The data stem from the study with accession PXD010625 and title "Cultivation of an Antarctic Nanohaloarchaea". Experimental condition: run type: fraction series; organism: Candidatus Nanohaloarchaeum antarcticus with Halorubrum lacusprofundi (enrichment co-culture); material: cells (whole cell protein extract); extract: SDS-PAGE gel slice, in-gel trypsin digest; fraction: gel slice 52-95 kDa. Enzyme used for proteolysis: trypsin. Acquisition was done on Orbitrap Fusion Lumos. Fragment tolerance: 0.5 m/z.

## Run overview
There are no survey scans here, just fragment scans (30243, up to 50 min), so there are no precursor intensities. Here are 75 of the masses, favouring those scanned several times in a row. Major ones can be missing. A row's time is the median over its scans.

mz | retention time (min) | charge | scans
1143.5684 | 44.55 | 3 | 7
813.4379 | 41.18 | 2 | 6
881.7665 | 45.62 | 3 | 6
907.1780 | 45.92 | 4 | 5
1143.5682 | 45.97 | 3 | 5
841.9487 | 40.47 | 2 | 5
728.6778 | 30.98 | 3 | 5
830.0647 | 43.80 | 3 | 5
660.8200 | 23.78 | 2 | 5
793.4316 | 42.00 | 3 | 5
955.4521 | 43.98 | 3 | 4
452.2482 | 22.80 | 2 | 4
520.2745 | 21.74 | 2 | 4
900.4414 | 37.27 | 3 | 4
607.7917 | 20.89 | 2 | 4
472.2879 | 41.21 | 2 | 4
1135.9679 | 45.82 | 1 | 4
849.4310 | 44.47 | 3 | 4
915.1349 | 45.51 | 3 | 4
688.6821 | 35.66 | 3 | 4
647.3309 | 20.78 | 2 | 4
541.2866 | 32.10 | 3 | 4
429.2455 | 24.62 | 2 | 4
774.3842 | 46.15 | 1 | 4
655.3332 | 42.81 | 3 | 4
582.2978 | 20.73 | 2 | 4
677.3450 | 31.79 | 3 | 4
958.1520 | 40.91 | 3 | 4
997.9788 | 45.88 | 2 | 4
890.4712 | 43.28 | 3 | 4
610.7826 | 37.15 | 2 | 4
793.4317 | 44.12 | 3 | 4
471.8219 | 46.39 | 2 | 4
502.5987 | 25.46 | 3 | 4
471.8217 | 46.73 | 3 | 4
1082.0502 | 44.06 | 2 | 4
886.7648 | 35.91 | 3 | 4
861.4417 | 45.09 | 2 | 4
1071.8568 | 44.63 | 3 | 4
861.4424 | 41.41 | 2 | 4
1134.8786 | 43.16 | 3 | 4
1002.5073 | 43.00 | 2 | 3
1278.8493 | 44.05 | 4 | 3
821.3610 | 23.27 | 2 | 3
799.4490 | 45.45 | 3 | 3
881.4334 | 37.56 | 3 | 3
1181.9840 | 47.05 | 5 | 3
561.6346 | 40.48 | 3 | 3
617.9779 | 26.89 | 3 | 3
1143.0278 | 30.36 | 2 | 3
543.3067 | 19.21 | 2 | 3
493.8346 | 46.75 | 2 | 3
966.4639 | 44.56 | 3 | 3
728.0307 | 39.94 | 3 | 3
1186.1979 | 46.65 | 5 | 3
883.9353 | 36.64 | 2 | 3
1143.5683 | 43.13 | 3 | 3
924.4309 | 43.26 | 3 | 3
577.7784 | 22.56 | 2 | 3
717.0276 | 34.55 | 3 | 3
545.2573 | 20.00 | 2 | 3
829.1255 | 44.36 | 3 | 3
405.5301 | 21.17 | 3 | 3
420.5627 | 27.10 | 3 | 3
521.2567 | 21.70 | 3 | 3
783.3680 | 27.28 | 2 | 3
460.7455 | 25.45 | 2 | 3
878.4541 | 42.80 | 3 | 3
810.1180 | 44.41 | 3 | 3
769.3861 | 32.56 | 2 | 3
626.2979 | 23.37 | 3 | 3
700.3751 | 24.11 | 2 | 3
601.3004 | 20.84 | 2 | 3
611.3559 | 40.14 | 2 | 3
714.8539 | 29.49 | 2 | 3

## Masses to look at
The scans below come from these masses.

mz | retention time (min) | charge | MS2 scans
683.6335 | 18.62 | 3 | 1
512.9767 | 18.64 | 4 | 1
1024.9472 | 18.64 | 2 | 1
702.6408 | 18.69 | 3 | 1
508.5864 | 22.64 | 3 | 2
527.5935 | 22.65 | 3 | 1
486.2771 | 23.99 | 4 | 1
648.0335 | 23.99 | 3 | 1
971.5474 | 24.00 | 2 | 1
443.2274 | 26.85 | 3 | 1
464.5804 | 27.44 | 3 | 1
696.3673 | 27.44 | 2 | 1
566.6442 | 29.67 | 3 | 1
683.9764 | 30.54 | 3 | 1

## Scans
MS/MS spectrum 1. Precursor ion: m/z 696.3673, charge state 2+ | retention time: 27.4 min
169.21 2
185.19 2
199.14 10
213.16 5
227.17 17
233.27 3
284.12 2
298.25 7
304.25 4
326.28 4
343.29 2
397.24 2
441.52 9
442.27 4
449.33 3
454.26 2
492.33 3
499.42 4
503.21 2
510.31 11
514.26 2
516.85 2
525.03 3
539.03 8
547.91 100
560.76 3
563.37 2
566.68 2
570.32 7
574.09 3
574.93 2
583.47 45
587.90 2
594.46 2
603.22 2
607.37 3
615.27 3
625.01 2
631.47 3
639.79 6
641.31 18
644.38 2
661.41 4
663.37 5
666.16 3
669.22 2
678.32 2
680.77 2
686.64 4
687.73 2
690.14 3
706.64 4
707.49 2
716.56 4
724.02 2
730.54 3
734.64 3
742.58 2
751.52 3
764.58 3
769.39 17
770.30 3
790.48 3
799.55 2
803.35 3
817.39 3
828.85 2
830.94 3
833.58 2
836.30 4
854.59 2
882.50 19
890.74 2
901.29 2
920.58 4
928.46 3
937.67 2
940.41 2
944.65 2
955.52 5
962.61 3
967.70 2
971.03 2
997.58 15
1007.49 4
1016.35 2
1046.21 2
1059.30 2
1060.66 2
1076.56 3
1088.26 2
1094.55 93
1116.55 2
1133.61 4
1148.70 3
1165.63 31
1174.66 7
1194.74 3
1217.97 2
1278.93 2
Possible sequences:
1) LLAPDLQAEHER (prob. 99%)
Interpreted peaks: {"304.25": "y2", "570.32": "y4", "641.31": "y5", "769.39": "y6", "882.50": "y7", "441.52": "y7^2", "997.58": "y8", "1094.55": "y9", "547.91": "y9^2", "1165.63": "y10", "583.47": "y10^2", "227.17": "b2", "298.25": "b3", "510.31": "b5", "1076.56": "y9-18", "539.03": "y9-18^2", "492.33": "b5-18", "199.14": "a2", "770.30": "y6 isotope"}

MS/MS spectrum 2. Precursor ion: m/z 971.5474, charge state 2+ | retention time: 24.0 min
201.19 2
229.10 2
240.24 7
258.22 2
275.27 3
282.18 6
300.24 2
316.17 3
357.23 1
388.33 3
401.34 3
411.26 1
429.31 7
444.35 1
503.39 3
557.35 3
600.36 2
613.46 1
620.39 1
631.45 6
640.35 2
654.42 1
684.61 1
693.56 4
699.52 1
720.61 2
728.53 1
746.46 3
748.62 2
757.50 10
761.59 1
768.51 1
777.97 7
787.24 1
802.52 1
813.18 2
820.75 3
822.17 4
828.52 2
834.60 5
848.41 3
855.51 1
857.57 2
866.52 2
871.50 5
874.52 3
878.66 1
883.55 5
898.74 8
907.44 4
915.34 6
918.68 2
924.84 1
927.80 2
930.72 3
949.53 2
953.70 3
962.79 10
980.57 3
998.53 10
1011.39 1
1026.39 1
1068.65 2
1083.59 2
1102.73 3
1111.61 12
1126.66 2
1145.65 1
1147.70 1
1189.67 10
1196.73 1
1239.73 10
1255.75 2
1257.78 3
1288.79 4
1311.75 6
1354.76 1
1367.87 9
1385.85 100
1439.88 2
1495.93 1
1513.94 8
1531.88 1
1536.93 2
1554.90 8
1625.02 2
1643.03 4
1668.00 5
Possible sequences:
1) ISVEKPVSEVQDKDIKK (prob. 99%)
Interpreted peaks: {"275.27": "y2", "388.33": "y3", "503.39": "y4", "631.45": "y5", "746.46": "y6", "874.52": "y7", "1102.73": "y9", "1189.67": "y10", "1288.79": "y11", "1385.85": "y12", "693.56": "y12^2", "1513.94": "y13", "757.50": "y13^2", "1643.03": "y14", "822.17": "y14^2", "871.50": "y15^2", "429.31": "b4", "557.35": "b5", "1068.65": "b10", "1196.73": "b11", "1311.75": "b12", "1439.88": "b13", "1554.90": "b14", "777.97": "b14^2", "1668.00": "b15", "857.57": "y7-17", "1367.87": "y12-18", "282.18": "b3-18", "1536.93": "b14-18", "401.34": "a4", "962.79": "precursor-18^2"}

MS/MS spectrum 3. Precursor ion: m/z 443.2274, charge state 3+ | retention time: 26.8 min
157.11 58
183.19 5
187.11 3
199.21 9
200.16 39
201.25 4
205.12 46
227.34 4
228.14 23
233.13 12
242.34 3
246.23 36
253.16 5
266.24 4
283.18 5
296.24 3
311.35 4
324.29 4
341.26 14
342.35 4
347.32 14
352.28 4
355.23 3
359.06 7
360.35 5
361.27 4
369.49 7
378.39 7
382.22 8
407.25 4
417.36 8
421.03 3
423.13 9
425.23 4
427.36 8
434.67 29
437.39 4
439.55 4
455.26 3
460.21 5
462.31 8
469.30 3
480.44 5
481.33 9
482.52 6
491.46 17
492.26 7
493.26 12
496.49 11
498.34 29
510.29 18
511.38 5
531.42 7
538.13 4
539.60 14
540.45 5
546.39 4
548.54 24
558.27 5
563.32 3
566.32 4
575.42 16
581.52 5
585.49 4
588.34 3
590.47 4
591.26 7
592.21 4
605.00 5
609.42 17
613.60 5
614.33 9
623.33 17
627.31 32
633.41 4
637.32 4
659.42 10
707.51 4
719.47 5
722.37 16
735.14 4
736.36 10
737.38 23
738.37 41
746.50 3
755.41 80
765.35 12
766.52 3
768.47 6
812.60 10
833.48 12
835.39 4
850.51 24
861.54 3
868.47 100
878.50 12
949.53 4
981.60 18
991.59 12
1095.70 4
Possible sequences:
1) TMNLIQEHDVK (prob. 99%)
Interpreted peaks: {"246.23": "y2", "498.34": "y4", "627.31": "y5", "755.41": "y6", "378.39": "y6^2", "868.47": "y7", "434.67": "y7^2", "981.60": "y8", "491.46": "y8^2", "1095.70": "y9", "548.54": "y9^2", "233.13": "b2", "347.32": "b3", "460.21": "b4", "228.14": "y2-18", "481.33": "y4-17", "737.38": "y6-18", "738.37": "y6-17", "850.51": "y7-18", "949.53": "b8-18", "205.12": "a2"}

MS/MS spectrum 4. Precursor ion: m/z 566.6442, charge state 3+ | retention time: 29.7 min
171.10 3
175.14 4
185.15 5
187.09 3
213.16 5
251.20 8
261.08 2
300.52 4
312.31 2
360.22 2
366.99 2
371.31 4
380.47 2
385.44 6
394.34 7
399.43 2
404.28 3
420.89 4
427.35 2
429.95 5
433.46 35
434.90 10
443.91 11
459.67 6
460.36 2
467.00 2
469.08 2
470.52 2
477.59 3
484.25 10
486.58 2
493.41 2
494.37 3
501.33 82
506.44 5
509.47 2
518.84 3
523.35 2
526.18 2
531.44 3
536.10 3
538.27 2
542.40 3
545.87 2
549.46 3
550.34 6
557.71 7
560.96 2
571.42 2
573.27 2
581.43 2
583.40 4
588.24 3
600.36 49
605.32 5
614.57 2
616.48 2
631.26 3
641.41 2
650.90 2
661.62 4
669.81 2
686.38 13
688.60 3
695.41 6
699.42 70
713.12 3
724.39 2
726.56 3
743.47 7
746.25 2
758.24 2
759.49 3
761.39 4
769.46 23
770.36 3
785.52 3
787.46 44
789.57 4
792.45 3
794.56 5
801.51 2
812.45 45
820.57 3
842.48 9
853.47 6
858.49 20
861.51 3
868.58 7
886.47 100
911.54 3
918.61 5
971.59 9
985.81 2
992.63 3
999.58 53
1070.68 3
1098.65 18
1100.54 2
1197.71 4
Possible sequences:
1) LRDVSDTVIVVPNDR (prob. 99%)
Interpreted peaks: {"175.14": "y1", "404.28": "y3", "501.33": "y4", "600.36": "y5", "699.42": "y6", "812.45": "y7", "911.54": "y8", "571.42": "b5", "686.38": "b6", "787.46": "b7", "394.34": "b7^2", "886.47": "b8", "443.91": "b8^2", "999.58": "b9", "1098.65": "b10", "1197.71": "b11", "769.46": "b7-18", "434.90": "b8-18^2", "858.49": "a8", "971.59": "a9", "484.25": "b4 or y4-17"}

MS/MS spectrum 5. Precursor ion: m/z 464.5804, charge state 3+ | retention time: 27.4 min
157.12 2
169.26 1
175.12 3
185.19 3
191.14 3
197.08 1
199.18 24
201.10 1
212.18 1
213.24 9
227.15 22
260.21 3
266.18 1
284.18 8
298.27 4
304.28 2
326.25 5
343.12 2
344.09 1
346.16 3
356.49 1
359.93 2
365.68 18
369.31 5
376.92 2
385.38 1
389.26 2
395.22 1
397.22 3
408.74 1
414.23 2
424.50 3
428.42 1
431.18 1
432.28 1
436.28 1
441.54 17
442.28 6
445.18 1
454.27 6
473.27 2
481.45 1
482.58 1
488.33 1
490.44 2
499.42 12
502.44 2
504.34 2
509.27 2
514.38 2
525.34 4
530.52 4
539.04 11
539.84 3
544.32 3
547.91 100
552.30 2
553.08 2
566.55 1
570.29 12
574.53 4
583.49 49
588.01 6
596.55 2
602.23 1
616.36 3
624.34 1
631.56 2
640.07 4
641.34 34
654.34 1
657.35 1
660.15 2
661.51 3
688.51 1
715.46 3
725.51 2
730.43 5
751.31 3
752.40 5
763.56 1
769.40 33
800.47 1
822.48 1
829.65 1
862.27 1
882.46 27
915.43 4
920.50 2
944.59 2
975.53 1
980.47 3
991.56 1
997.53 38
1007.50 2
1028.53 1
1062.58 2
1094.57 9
Same neutral mass as scan 1, at another charge and at about the same time. The peaks in common include scan 1's y5, y6, y7, y7^2, y8, y9, y9^2 and y10^2.
Possible sequences:
1) LLAPDLQAEHER (prob. 99%)
Interpreted peaks: {"175.12": "y1", "570.29": "y4", "641.34": "y5", "769.40": "y6", "882.46": "y7", "441.54": "y7^2", "997.53": "y8", "499.42": "y8^2", "1094.57": "y9", "547.91": "y9^2", "365.68": "y9^3", "583.49": "y10^2", "640.07": "y11^2", "227.15": "b2", "298.27": "b3", "752.40": "y6-17", "980.47": "y8-17", "539.04": "y9-18^2", "199.18": "a2"}

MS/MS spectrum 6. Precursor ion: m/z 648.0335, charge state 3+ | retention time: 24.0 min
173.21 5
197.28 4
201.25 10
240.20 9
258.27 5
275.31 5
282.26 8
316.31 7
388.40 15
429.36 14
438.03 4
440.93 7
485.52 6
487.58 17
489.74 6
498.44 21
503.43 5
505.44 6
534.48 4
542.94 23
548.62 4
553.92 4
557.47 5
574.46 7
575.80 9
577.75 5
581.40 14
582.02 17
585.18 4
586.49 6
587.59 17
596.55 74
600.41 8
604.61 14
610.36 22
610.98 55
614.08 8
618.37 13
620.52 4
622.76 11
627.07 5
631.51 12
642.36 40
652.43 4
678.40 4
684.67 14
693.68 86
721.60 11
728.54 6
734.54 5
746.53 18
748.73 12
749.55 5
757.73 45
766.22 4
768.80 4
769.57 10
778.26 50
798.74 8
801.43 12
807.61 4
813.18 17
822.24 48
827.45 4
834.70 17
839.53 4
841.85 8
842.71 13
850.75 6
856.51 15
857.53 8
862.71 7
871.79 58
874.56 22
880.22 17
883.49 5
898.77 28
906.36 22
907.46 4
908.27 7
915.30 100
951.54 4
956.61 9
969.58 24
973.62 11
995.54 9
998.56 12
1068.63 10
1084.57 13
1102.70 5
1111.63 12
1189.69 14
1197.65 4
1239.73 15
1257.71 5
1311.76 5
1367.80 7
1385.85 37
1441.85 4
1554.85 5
Same neutral mass as scan 2, at another charge and at about the same time. Shared peaks include that scan's y7, y9, y10, y12, y12^2, y13^2, y14^2 and y15^2.
Possible sequences:
1) ISVEKPVSEVQDKDIKK (prob. 99%)
Interpreted peaks: {"275.31": "y2", "388.40": "y3", "503.43": "y4", "631.51": "y5", "316.31": "y5^2", "746.53": "y6", "874.56": "y7", "438.03": "y7^2", "973.62": "y8", "487.58": "y8^2", "1102.70": "y9", "1189.69": "y10", "1385.85": "y12", "693.68": "y12^2", "757.73": "y13^2", "822.24": "y14^2", "871.79": "y15^2", "581.40": "y15^3", "915.30": "y16^2", "201.25": "b2", "429.36": "b4", "557.47": "b5", "969.58": "b9", "1068.63": "b10", "1311.76": "b12", "1554.85": "b14", "778.26": "b14^2", "834.70": "b15^2", "898.77": "b16^2", "258.27": "y2-17", "728.54": "y6-18", "856.51": "y7-18", "956.61": "y8-17", "1367.80": "y12-18", "684.67": "y12-18^2", "748.73": "y13-18^2", "813.18": "y14-18^2", "282.26": "b3-18", "951.54": "b9-18", "173.21": "a2", "642.36": "precursor-18^3", "857.53": "y7-18 isotope"}

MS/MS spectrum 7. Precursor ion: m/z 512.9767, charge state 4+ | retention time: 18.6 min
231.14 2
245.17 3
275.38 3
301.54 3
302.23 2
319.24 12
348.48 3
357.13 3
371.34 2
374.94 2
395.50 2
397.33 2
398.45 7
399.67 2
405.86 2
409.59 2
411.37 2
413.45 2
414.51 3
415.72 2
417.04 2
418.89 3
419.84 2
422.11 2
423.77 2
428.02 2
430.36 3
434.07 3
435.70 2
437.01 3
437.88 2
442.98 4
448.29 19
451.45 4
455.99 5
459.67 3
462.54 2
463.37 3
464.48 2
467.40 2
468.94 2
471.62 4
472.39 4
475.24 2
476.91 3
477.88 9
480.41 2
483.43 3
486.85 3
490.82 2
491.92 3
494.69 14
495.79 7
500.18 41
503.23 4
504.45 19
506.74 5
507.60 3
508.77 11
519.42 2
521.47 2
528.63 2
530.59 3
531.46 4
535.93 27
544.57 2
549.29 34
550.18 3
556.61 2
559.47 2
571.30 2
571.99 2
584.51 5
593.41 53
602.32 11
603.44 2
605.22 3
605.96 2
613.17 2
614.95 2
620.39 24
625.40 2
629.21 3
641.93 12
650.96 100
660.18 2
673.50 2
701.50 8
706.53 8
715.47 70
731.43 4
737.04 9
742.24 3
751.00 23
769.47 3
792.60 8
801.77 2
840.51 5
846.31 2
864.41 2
Possible sequences:
1) RAEREAGGGDADDEATEGSR (prob. 99%)
Interpreted peaks: {"319.24": "y3", "448.29": "y4", "549.29": "y5", "620.39": "y6", "864.41": "y8", "500.18": "b10^2", "535.93": "b11^2", "593.41": "b12^2", "650.96": "b13^2", "715.47": "b14^2", "751.00": "b15^2", "731.43": "y7-18", "641.93": "b13-18^2", "508.77": "precursor-18^4", "550.18": "y5 isotope"}

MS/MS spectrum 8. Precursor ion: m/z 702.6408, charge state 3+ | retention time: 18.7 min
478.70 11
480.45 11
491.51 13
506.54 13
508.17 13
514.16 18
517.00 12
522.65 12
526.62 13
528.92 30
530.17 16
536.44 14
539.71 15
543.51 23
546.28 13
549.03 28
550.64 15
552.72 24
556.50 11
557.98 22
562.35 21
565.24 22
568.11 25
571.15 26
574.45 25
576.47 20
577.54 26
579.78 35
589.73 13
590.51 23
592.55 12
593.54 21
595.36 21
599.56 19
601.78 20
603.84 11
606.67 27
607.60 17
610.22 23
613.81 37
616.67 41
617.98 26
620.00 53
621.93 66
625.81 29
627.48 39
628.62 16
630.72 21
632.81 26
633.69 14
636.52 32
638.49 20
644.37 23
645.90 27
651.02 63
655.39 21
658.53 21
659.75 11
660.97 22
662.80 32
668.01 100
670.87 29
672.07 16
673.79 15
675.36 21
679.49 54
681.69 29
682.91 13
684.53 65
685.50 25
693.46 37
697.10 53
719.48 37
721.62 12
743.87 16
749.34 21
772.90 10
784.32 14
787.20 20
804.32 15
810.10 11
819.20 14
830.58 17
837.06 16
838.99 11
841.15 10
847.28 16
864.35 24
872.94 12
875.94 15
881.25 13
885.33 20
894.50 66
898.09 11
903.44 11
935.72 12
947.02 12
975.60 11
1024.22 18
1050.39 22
Possible sequences:
1) RAEREAGGGD(cam)ADDEATEGSR (prob. 20%)
2) RAERE(cam)AGGGDADDEATEGSR (prob. 10%)
Interpreted peaks under the best match: {"620.00": "y6", "749.34": "y7", "864.35": "y8", "1050.39": "y10", "975.60": "y19^2", "528.92": "b10^2", "621.93": "b12^2", "679.49": "b13^2", "743.87": "b14^2", "894.50": "b17^2"}

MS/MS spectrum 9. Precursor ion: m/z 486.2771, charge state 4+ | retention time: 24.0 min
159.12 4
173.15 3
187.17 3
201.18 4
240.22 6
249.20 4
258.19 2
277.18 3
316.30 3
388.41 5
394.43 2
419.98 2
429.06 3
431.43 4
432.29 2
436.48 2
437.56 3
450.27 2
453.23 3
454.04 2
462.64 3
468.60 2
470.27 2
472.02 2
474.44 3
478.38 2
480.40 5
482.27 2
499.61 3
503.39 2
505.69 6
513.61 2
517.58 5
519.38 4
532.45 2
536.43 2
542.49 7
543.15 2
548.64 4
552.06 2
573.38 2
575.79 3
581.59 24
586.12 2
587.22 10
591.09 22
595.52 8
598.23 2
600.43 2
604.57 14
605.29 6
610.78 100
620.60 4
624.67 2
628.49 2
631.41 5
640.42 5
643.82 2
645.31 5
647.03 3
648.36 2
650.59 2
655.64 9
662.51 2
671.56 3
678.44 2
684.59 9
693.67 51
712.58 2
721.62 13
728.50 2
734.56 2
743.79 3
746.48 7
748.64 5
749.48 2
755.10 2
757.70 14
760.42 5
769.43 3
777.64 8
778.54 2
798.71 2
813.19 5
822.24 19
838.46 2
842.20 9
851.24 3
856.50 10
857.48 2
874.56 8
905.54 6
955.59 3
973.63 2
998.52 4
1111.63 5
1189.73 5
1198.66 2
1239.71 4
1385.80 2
Same neutral mass as scan 6, in a different charge state and at about the same time. The peaks in common include scan 6's y7, y8, y10, y12, y12^2, y13^2, y14^2 and y15^3.
Possible sequences:
1) ISVEKPVSEVQDKDIKK (prob. 99%)
Interpreted peaks: {"388.41": "y3", "503.39": "y4", "631.41": "y5", "746.48": "y6", "874.56": "y7", "973.63": "y8", "552.06": "y9^2", "1189.73": "y10", "595.52": "y10^2", "1385.80": "y12", "693.67": "y12^2", "757.70": "y13^2", "822.24": "y14^2", "581.59": "y15^3", "610.78": "y16^3", "201.18": "b2", "728.50": "y6-18", "856.50": "y7-18", "684.59": "y12-18^2", "604.57": "y16-18^3", "173.15": "a2", "857.48": "y7-18 isotope"}

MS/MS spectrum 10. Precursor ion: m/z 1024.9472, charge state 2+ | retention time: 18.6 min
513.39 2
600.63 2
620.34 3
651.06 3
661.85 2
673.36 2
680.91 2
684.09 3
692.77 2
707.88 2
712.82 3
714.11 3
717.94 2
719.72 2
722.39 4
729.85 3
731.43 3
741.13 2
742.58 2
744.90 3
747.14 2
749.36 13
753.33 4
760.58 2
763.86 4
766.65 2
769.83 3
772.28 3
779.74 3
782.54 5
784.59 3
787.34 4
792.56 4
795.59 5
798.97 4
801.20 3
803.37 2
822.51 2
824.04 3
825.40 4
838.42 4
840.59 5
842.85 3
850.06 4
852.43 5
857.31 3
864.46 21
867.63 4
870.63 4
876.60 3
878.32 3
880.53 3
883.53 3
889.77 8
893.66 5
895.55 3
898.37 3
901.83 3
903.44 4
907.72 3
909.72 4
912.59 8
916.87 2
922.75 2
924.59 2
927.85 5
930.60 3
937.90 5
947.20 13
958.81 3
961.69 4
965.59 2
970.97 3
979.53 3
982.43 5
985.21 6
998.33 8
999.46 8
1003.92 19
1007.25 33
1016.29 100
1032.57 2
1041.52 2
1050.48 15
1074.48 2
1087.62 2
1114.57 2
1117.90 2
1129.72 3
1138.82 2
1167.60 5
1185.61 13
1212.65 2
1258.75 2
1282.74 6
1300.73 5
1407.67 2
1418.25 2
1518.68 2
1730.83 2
Possible sequences:
1) RAEREAGGGDADDEATEGSR (prob. 99%)
Interpreted peaks: {"620.34": "y6", "749.36": "y7", "864.46": "y8", "979.53": "y9", "1050.48": "y10", "947.20": "y19^2", "513.39": "b4", "999.46": "b10", "1185.61": "b12", "1300.73": "b13", "1730.83": "b17", "731.43": "y7-18", "1518.68": "y16-18", "753.33": "b7-17", "982.43": "b10-17", "1167.60": "b12-18", "1016.29": "precursor-18^2"}

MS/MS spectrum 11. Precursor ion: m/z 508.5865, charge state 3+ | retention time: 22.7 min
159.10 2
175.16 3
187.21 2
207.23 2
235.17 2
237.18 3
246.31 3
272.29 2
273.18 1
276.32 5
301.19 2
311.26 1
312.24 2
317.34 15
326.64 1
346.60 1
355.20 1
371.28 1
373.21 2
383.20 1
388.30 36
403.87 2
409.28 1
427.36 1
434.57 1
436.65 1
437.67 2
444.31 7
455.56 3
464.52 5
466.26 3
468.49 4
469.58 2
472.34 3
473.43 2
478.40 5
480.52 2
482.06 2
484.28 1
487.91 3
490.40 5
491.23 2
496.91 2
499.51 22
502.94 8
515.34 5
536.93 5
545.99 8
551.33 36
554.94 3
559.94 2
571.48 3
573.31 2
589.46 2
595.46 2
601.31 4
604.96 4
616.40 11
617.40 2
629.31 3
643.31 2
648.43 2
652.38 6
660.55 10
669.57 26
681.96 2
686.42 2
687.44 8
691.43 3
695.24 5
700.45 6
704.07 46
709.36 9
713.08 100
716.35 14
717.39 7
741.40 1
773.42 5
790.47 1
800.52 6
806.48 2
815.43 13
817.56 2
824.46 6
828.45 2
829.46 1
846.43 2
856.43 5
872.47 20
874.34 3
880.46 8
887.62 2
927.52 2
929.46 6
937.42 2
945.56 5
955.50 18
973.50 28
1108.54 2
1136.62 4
Possible sequences:
1) VSERVEDGTYAAAR (prob. 99%)
Interpreted peaks: {"175.16": "y1", "246.31": "y2", "317.34": "y3", "388.30": "y4", "551.33": "y5", "652.38": "y6", "709.36": "y7", "824.46": "y8", "669.57": "y12^2", "713.08": "y13^2", "472.34": "b4", "571.48": "b5", "700.45": "b6", "815.43": "b7", "872.47": "b8", "973.50": "b9", "1136.62": "b10", "691.43": "y7-18", "806.48": "y8-18", "660.55": "y12-18^2", "704.07": "y13-18^2", "955.50": "b9-18", "444.31": "a4"}

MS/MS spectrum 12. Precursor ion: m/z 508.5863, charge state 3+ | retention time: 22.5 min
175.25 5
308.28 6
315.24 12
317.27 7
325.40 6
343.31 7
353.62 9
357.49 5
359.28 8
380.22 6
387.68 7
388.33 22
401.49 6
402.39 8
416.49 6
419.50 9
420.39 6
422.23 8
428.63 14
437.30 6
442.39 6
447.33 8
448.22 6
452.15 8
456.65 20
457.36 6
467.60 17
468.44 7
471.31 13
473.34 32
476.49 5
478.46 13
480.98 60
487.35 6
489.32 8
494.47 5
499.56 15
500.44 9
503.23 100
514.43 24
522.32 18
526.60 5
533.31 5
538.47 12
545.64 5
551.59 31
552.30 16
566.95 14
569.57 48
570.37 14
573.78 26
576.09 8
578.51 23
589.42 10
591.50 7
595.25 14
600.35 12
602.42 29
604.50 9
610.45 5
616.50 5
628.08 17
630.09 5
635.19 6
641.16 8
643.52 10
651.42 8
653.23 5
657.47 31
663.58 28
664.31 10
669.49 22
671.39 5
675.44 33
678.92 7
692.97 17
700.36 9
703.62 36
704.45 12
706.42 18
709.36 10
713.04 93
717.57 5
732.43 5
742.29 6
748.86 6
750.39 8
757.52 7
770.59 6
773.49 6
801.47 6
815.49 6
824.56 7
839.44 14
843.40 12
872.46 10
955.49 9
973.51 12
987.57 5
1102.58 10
Same precursor as scan 11 and at about the same time. The peaks in common include that scan's y1, y3, y4, y5, y7, y8, y12^2 and y13^2.
Possible sequences:
1) VSERVEDGTYAAAR (prob. 99%)
Interpreted peaks: {"175.25": "y1", "317.27": "y3", "388.33": "y4", "551.59": "y5", "709.36": "y7", "824.56": "y8", "669.49": "y12^2", "713.04": "y13^2", "700.36": "b6", "815.49": "b7", "872.46": "b8", "973.51": "b9", "487.35": "b9^2", "604.50": "b11^2", "675.44": "b13^2", "533.31": "y5-18", "955.49": "b9-18", "478.46": "b9-18^2"}

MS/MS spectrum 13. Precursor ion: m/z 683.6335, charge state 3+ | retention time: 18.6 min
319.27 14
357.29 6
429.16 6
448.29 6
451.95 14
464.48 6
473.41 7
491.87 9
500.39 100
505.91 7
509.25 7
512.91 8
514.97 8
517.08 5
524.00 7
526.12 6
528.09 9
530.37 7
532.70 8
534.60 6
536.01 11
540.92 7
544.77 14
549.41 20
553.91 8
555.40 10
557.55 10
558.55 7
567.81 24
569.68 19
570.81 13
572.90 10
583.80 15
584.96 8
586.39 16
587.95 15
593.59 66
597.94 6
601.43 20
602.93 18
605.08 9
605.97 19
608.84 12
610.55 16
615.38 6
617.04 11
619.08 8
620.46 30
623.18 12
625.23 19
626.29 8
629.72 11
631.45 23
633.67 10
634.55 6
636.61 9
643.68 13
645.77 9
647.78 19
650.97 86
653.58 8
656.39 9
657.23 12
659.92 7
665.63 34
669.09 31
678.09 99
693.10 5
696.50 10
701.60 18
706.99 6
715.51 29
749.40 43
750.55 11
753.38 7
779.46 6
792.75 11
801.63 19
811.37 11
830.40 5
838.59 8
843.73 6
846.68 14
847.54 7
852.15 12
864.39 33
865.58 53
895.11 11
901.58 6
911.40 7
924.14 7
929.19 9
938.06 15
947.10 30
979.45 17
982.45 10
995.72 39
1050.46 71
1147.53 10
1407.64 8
The same neutral mass as scan 7, in a different charge state and at about the same time. Shared peaks include scan 7's b12^2, b13^2, b14^2, y3, y4, y5, y6 and y8.
Possible sequences:
1) RAEREAGGGDADDEATEGSR (prob. 99%)
Interpreted peaks: {"319.27": "y3", "448.29": "y4", "549.41": "y5", "620.46": "y6", "749.40": "y7", "864.39": "y8", "979.45": "y9", "1050.46": "y10", "669.09": "y14^2", "1407.64": "y15", "911.40": "y18^2", "947.10": "y19^2", "500.39": "b10^2", "536.01": "b11^2", "593.59": "b12^2", "650.97": "b13^2", "715.51": "b14^2", "801.63": "b16^2", "1147.53": "y11-18", "659.92": "y14-18^2", "753.38": "b7-17", "938.06": "b19^2 or y19-18^2", "750.55": "y7 isotope"}

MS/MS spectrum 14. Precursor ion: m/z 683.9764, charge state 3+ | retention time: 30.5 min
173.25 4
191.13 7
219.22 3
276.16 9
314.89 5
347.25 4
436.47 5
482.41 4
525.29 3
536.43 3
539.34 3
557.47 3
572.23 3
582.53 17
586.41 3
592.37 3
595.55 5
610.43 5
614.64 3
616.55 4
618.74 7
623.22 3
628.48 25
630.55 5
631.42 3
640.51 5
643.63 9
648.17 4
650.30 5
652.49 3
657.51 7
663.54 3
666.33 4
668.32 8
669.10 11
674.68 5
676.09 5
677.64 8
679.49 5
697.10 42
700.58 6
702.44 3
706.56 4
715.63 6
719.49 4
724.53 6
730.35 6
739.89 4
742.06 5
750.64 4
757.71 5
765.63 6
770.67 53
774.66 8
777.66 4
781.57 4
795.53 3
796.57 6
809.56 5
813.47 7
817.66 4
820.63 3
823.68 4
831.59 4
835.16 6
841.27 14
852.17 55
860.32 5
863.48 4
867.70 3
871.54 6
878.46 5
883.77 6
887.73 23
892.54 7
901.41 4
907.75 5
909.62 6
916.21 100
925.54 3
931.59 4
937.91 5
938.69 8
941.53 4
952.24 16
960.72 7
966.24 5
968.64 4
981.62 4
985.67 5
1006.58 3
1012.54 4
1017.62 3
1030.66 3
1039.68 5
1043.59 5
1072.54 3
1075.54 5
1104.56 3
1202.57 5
Possible sequences:
1) SMGAYFGGDYEGADPTRVR with an M+1 precursor (prob. 99%)
Interpreted peaks: {"628.48": "y5", "871.54": "y8", "582.53": "y10^2", "697.10": "y13^2", "770.67": "y14^2", "852.17": "y15^2", "887.73": "y16^2", "916.21": "y17^2", "219.22": "b2", "276.16": "b3", "347.25": "b4", "191.13": "a2"}

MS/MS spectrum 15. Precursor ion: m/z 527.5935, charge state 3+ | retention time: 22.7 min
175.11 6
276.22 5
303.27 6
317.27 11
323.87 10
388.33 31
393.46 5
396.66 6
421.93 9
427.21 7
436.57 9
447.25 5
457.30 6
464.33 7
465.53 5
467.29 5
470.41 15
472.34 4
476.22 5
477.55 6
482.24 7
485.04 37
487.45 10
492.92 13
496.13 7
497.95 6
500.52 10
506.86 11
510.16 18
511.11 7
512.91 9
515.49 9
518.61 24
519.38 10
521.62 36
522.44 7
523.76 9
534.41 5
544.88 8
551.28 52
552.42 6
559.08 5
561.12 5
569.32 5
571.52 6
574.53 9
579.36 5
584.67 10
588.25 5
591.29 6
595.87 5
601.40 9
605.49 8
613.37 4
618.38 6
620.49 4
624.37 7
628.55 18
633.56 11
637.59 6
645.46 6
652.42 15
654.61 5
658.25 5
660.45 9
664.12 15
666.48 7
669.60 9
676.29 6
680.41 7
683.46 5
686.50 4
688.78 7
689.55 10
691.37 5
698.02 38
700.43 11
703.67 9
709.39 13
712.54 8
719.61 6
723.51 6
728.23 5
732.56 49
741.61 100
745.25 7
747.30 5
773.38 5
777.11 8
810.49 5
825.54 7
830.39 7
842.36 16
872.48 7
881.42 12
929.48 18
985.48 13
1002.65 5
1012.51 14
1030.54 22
Compared with scan 11, this peptide measures about 57.02 Da heavier. The peaks in common include that scan's b5, b6, y1, y3, y4, y5, y6 and y7. Shifted by that mass, divided by the ion's charge: scan 11's b7 to 872.48, b8 to 929.48, b9 to 1030.54, y8 to 881.42, y12^2 to 698.02.
Possible sequences:
1) VSERVED(cam)GTYAAAR (prob. 85%)
Interpreted peaks: {"175.11": "y1", "317.27": "y3", "388.33": "y4", "551.28": "y5", "652.42": "y6", "709.39": "y7", "881.42": "y8", "633.56": "y11^2", "698.02": "y12^2", "741.61": "y13^2", "472.34": "b4", "571.52": "b5", "700.43": "b6", "872.48": "b7", "929.48": "b8", "1030.54": "b9", "732.56": "y13-18^2", "1012.51": "b9-18", "506.86": "b9-18^2", "521.62": "precursor-18^3", "552.42": "y5 isotope"}

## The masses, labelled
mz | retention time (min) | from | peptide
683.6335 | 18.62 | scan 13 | RAEREAGGGDADDEATEGSR
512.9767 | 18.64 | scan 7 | RAEREAGGGDADDEATEGSR
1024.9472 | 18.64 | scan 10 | RAEREAGGGDADDEATEGSR
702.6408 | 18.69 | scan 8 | RAEREAGGGD(cam)ADDEATEGSR (only a guess)
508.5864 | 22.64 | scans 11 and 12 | VSERVEDGTYAAAR
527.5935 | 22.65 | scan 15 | VSERVED(cam)GTYAAAR
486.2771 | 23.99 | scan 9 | ISVEKPVSEVQDKDIKK
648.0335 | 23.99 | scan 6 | ISVEKPVSEVQDKDIKK
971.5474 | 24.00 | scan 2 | ISVEKPVSEVQDKDIKK
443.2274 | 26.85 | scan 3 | TMNLIQEHDVK
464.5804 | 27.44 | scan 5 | LLAPDLQAEHER
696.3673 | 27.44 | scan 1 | LLAPDLQAEHER
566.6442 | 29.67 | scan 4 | LRDVSDTVIVVPNDR
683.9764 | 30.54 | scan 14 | SMGAYFGGDYEGADPTRVR with an M+1 precursor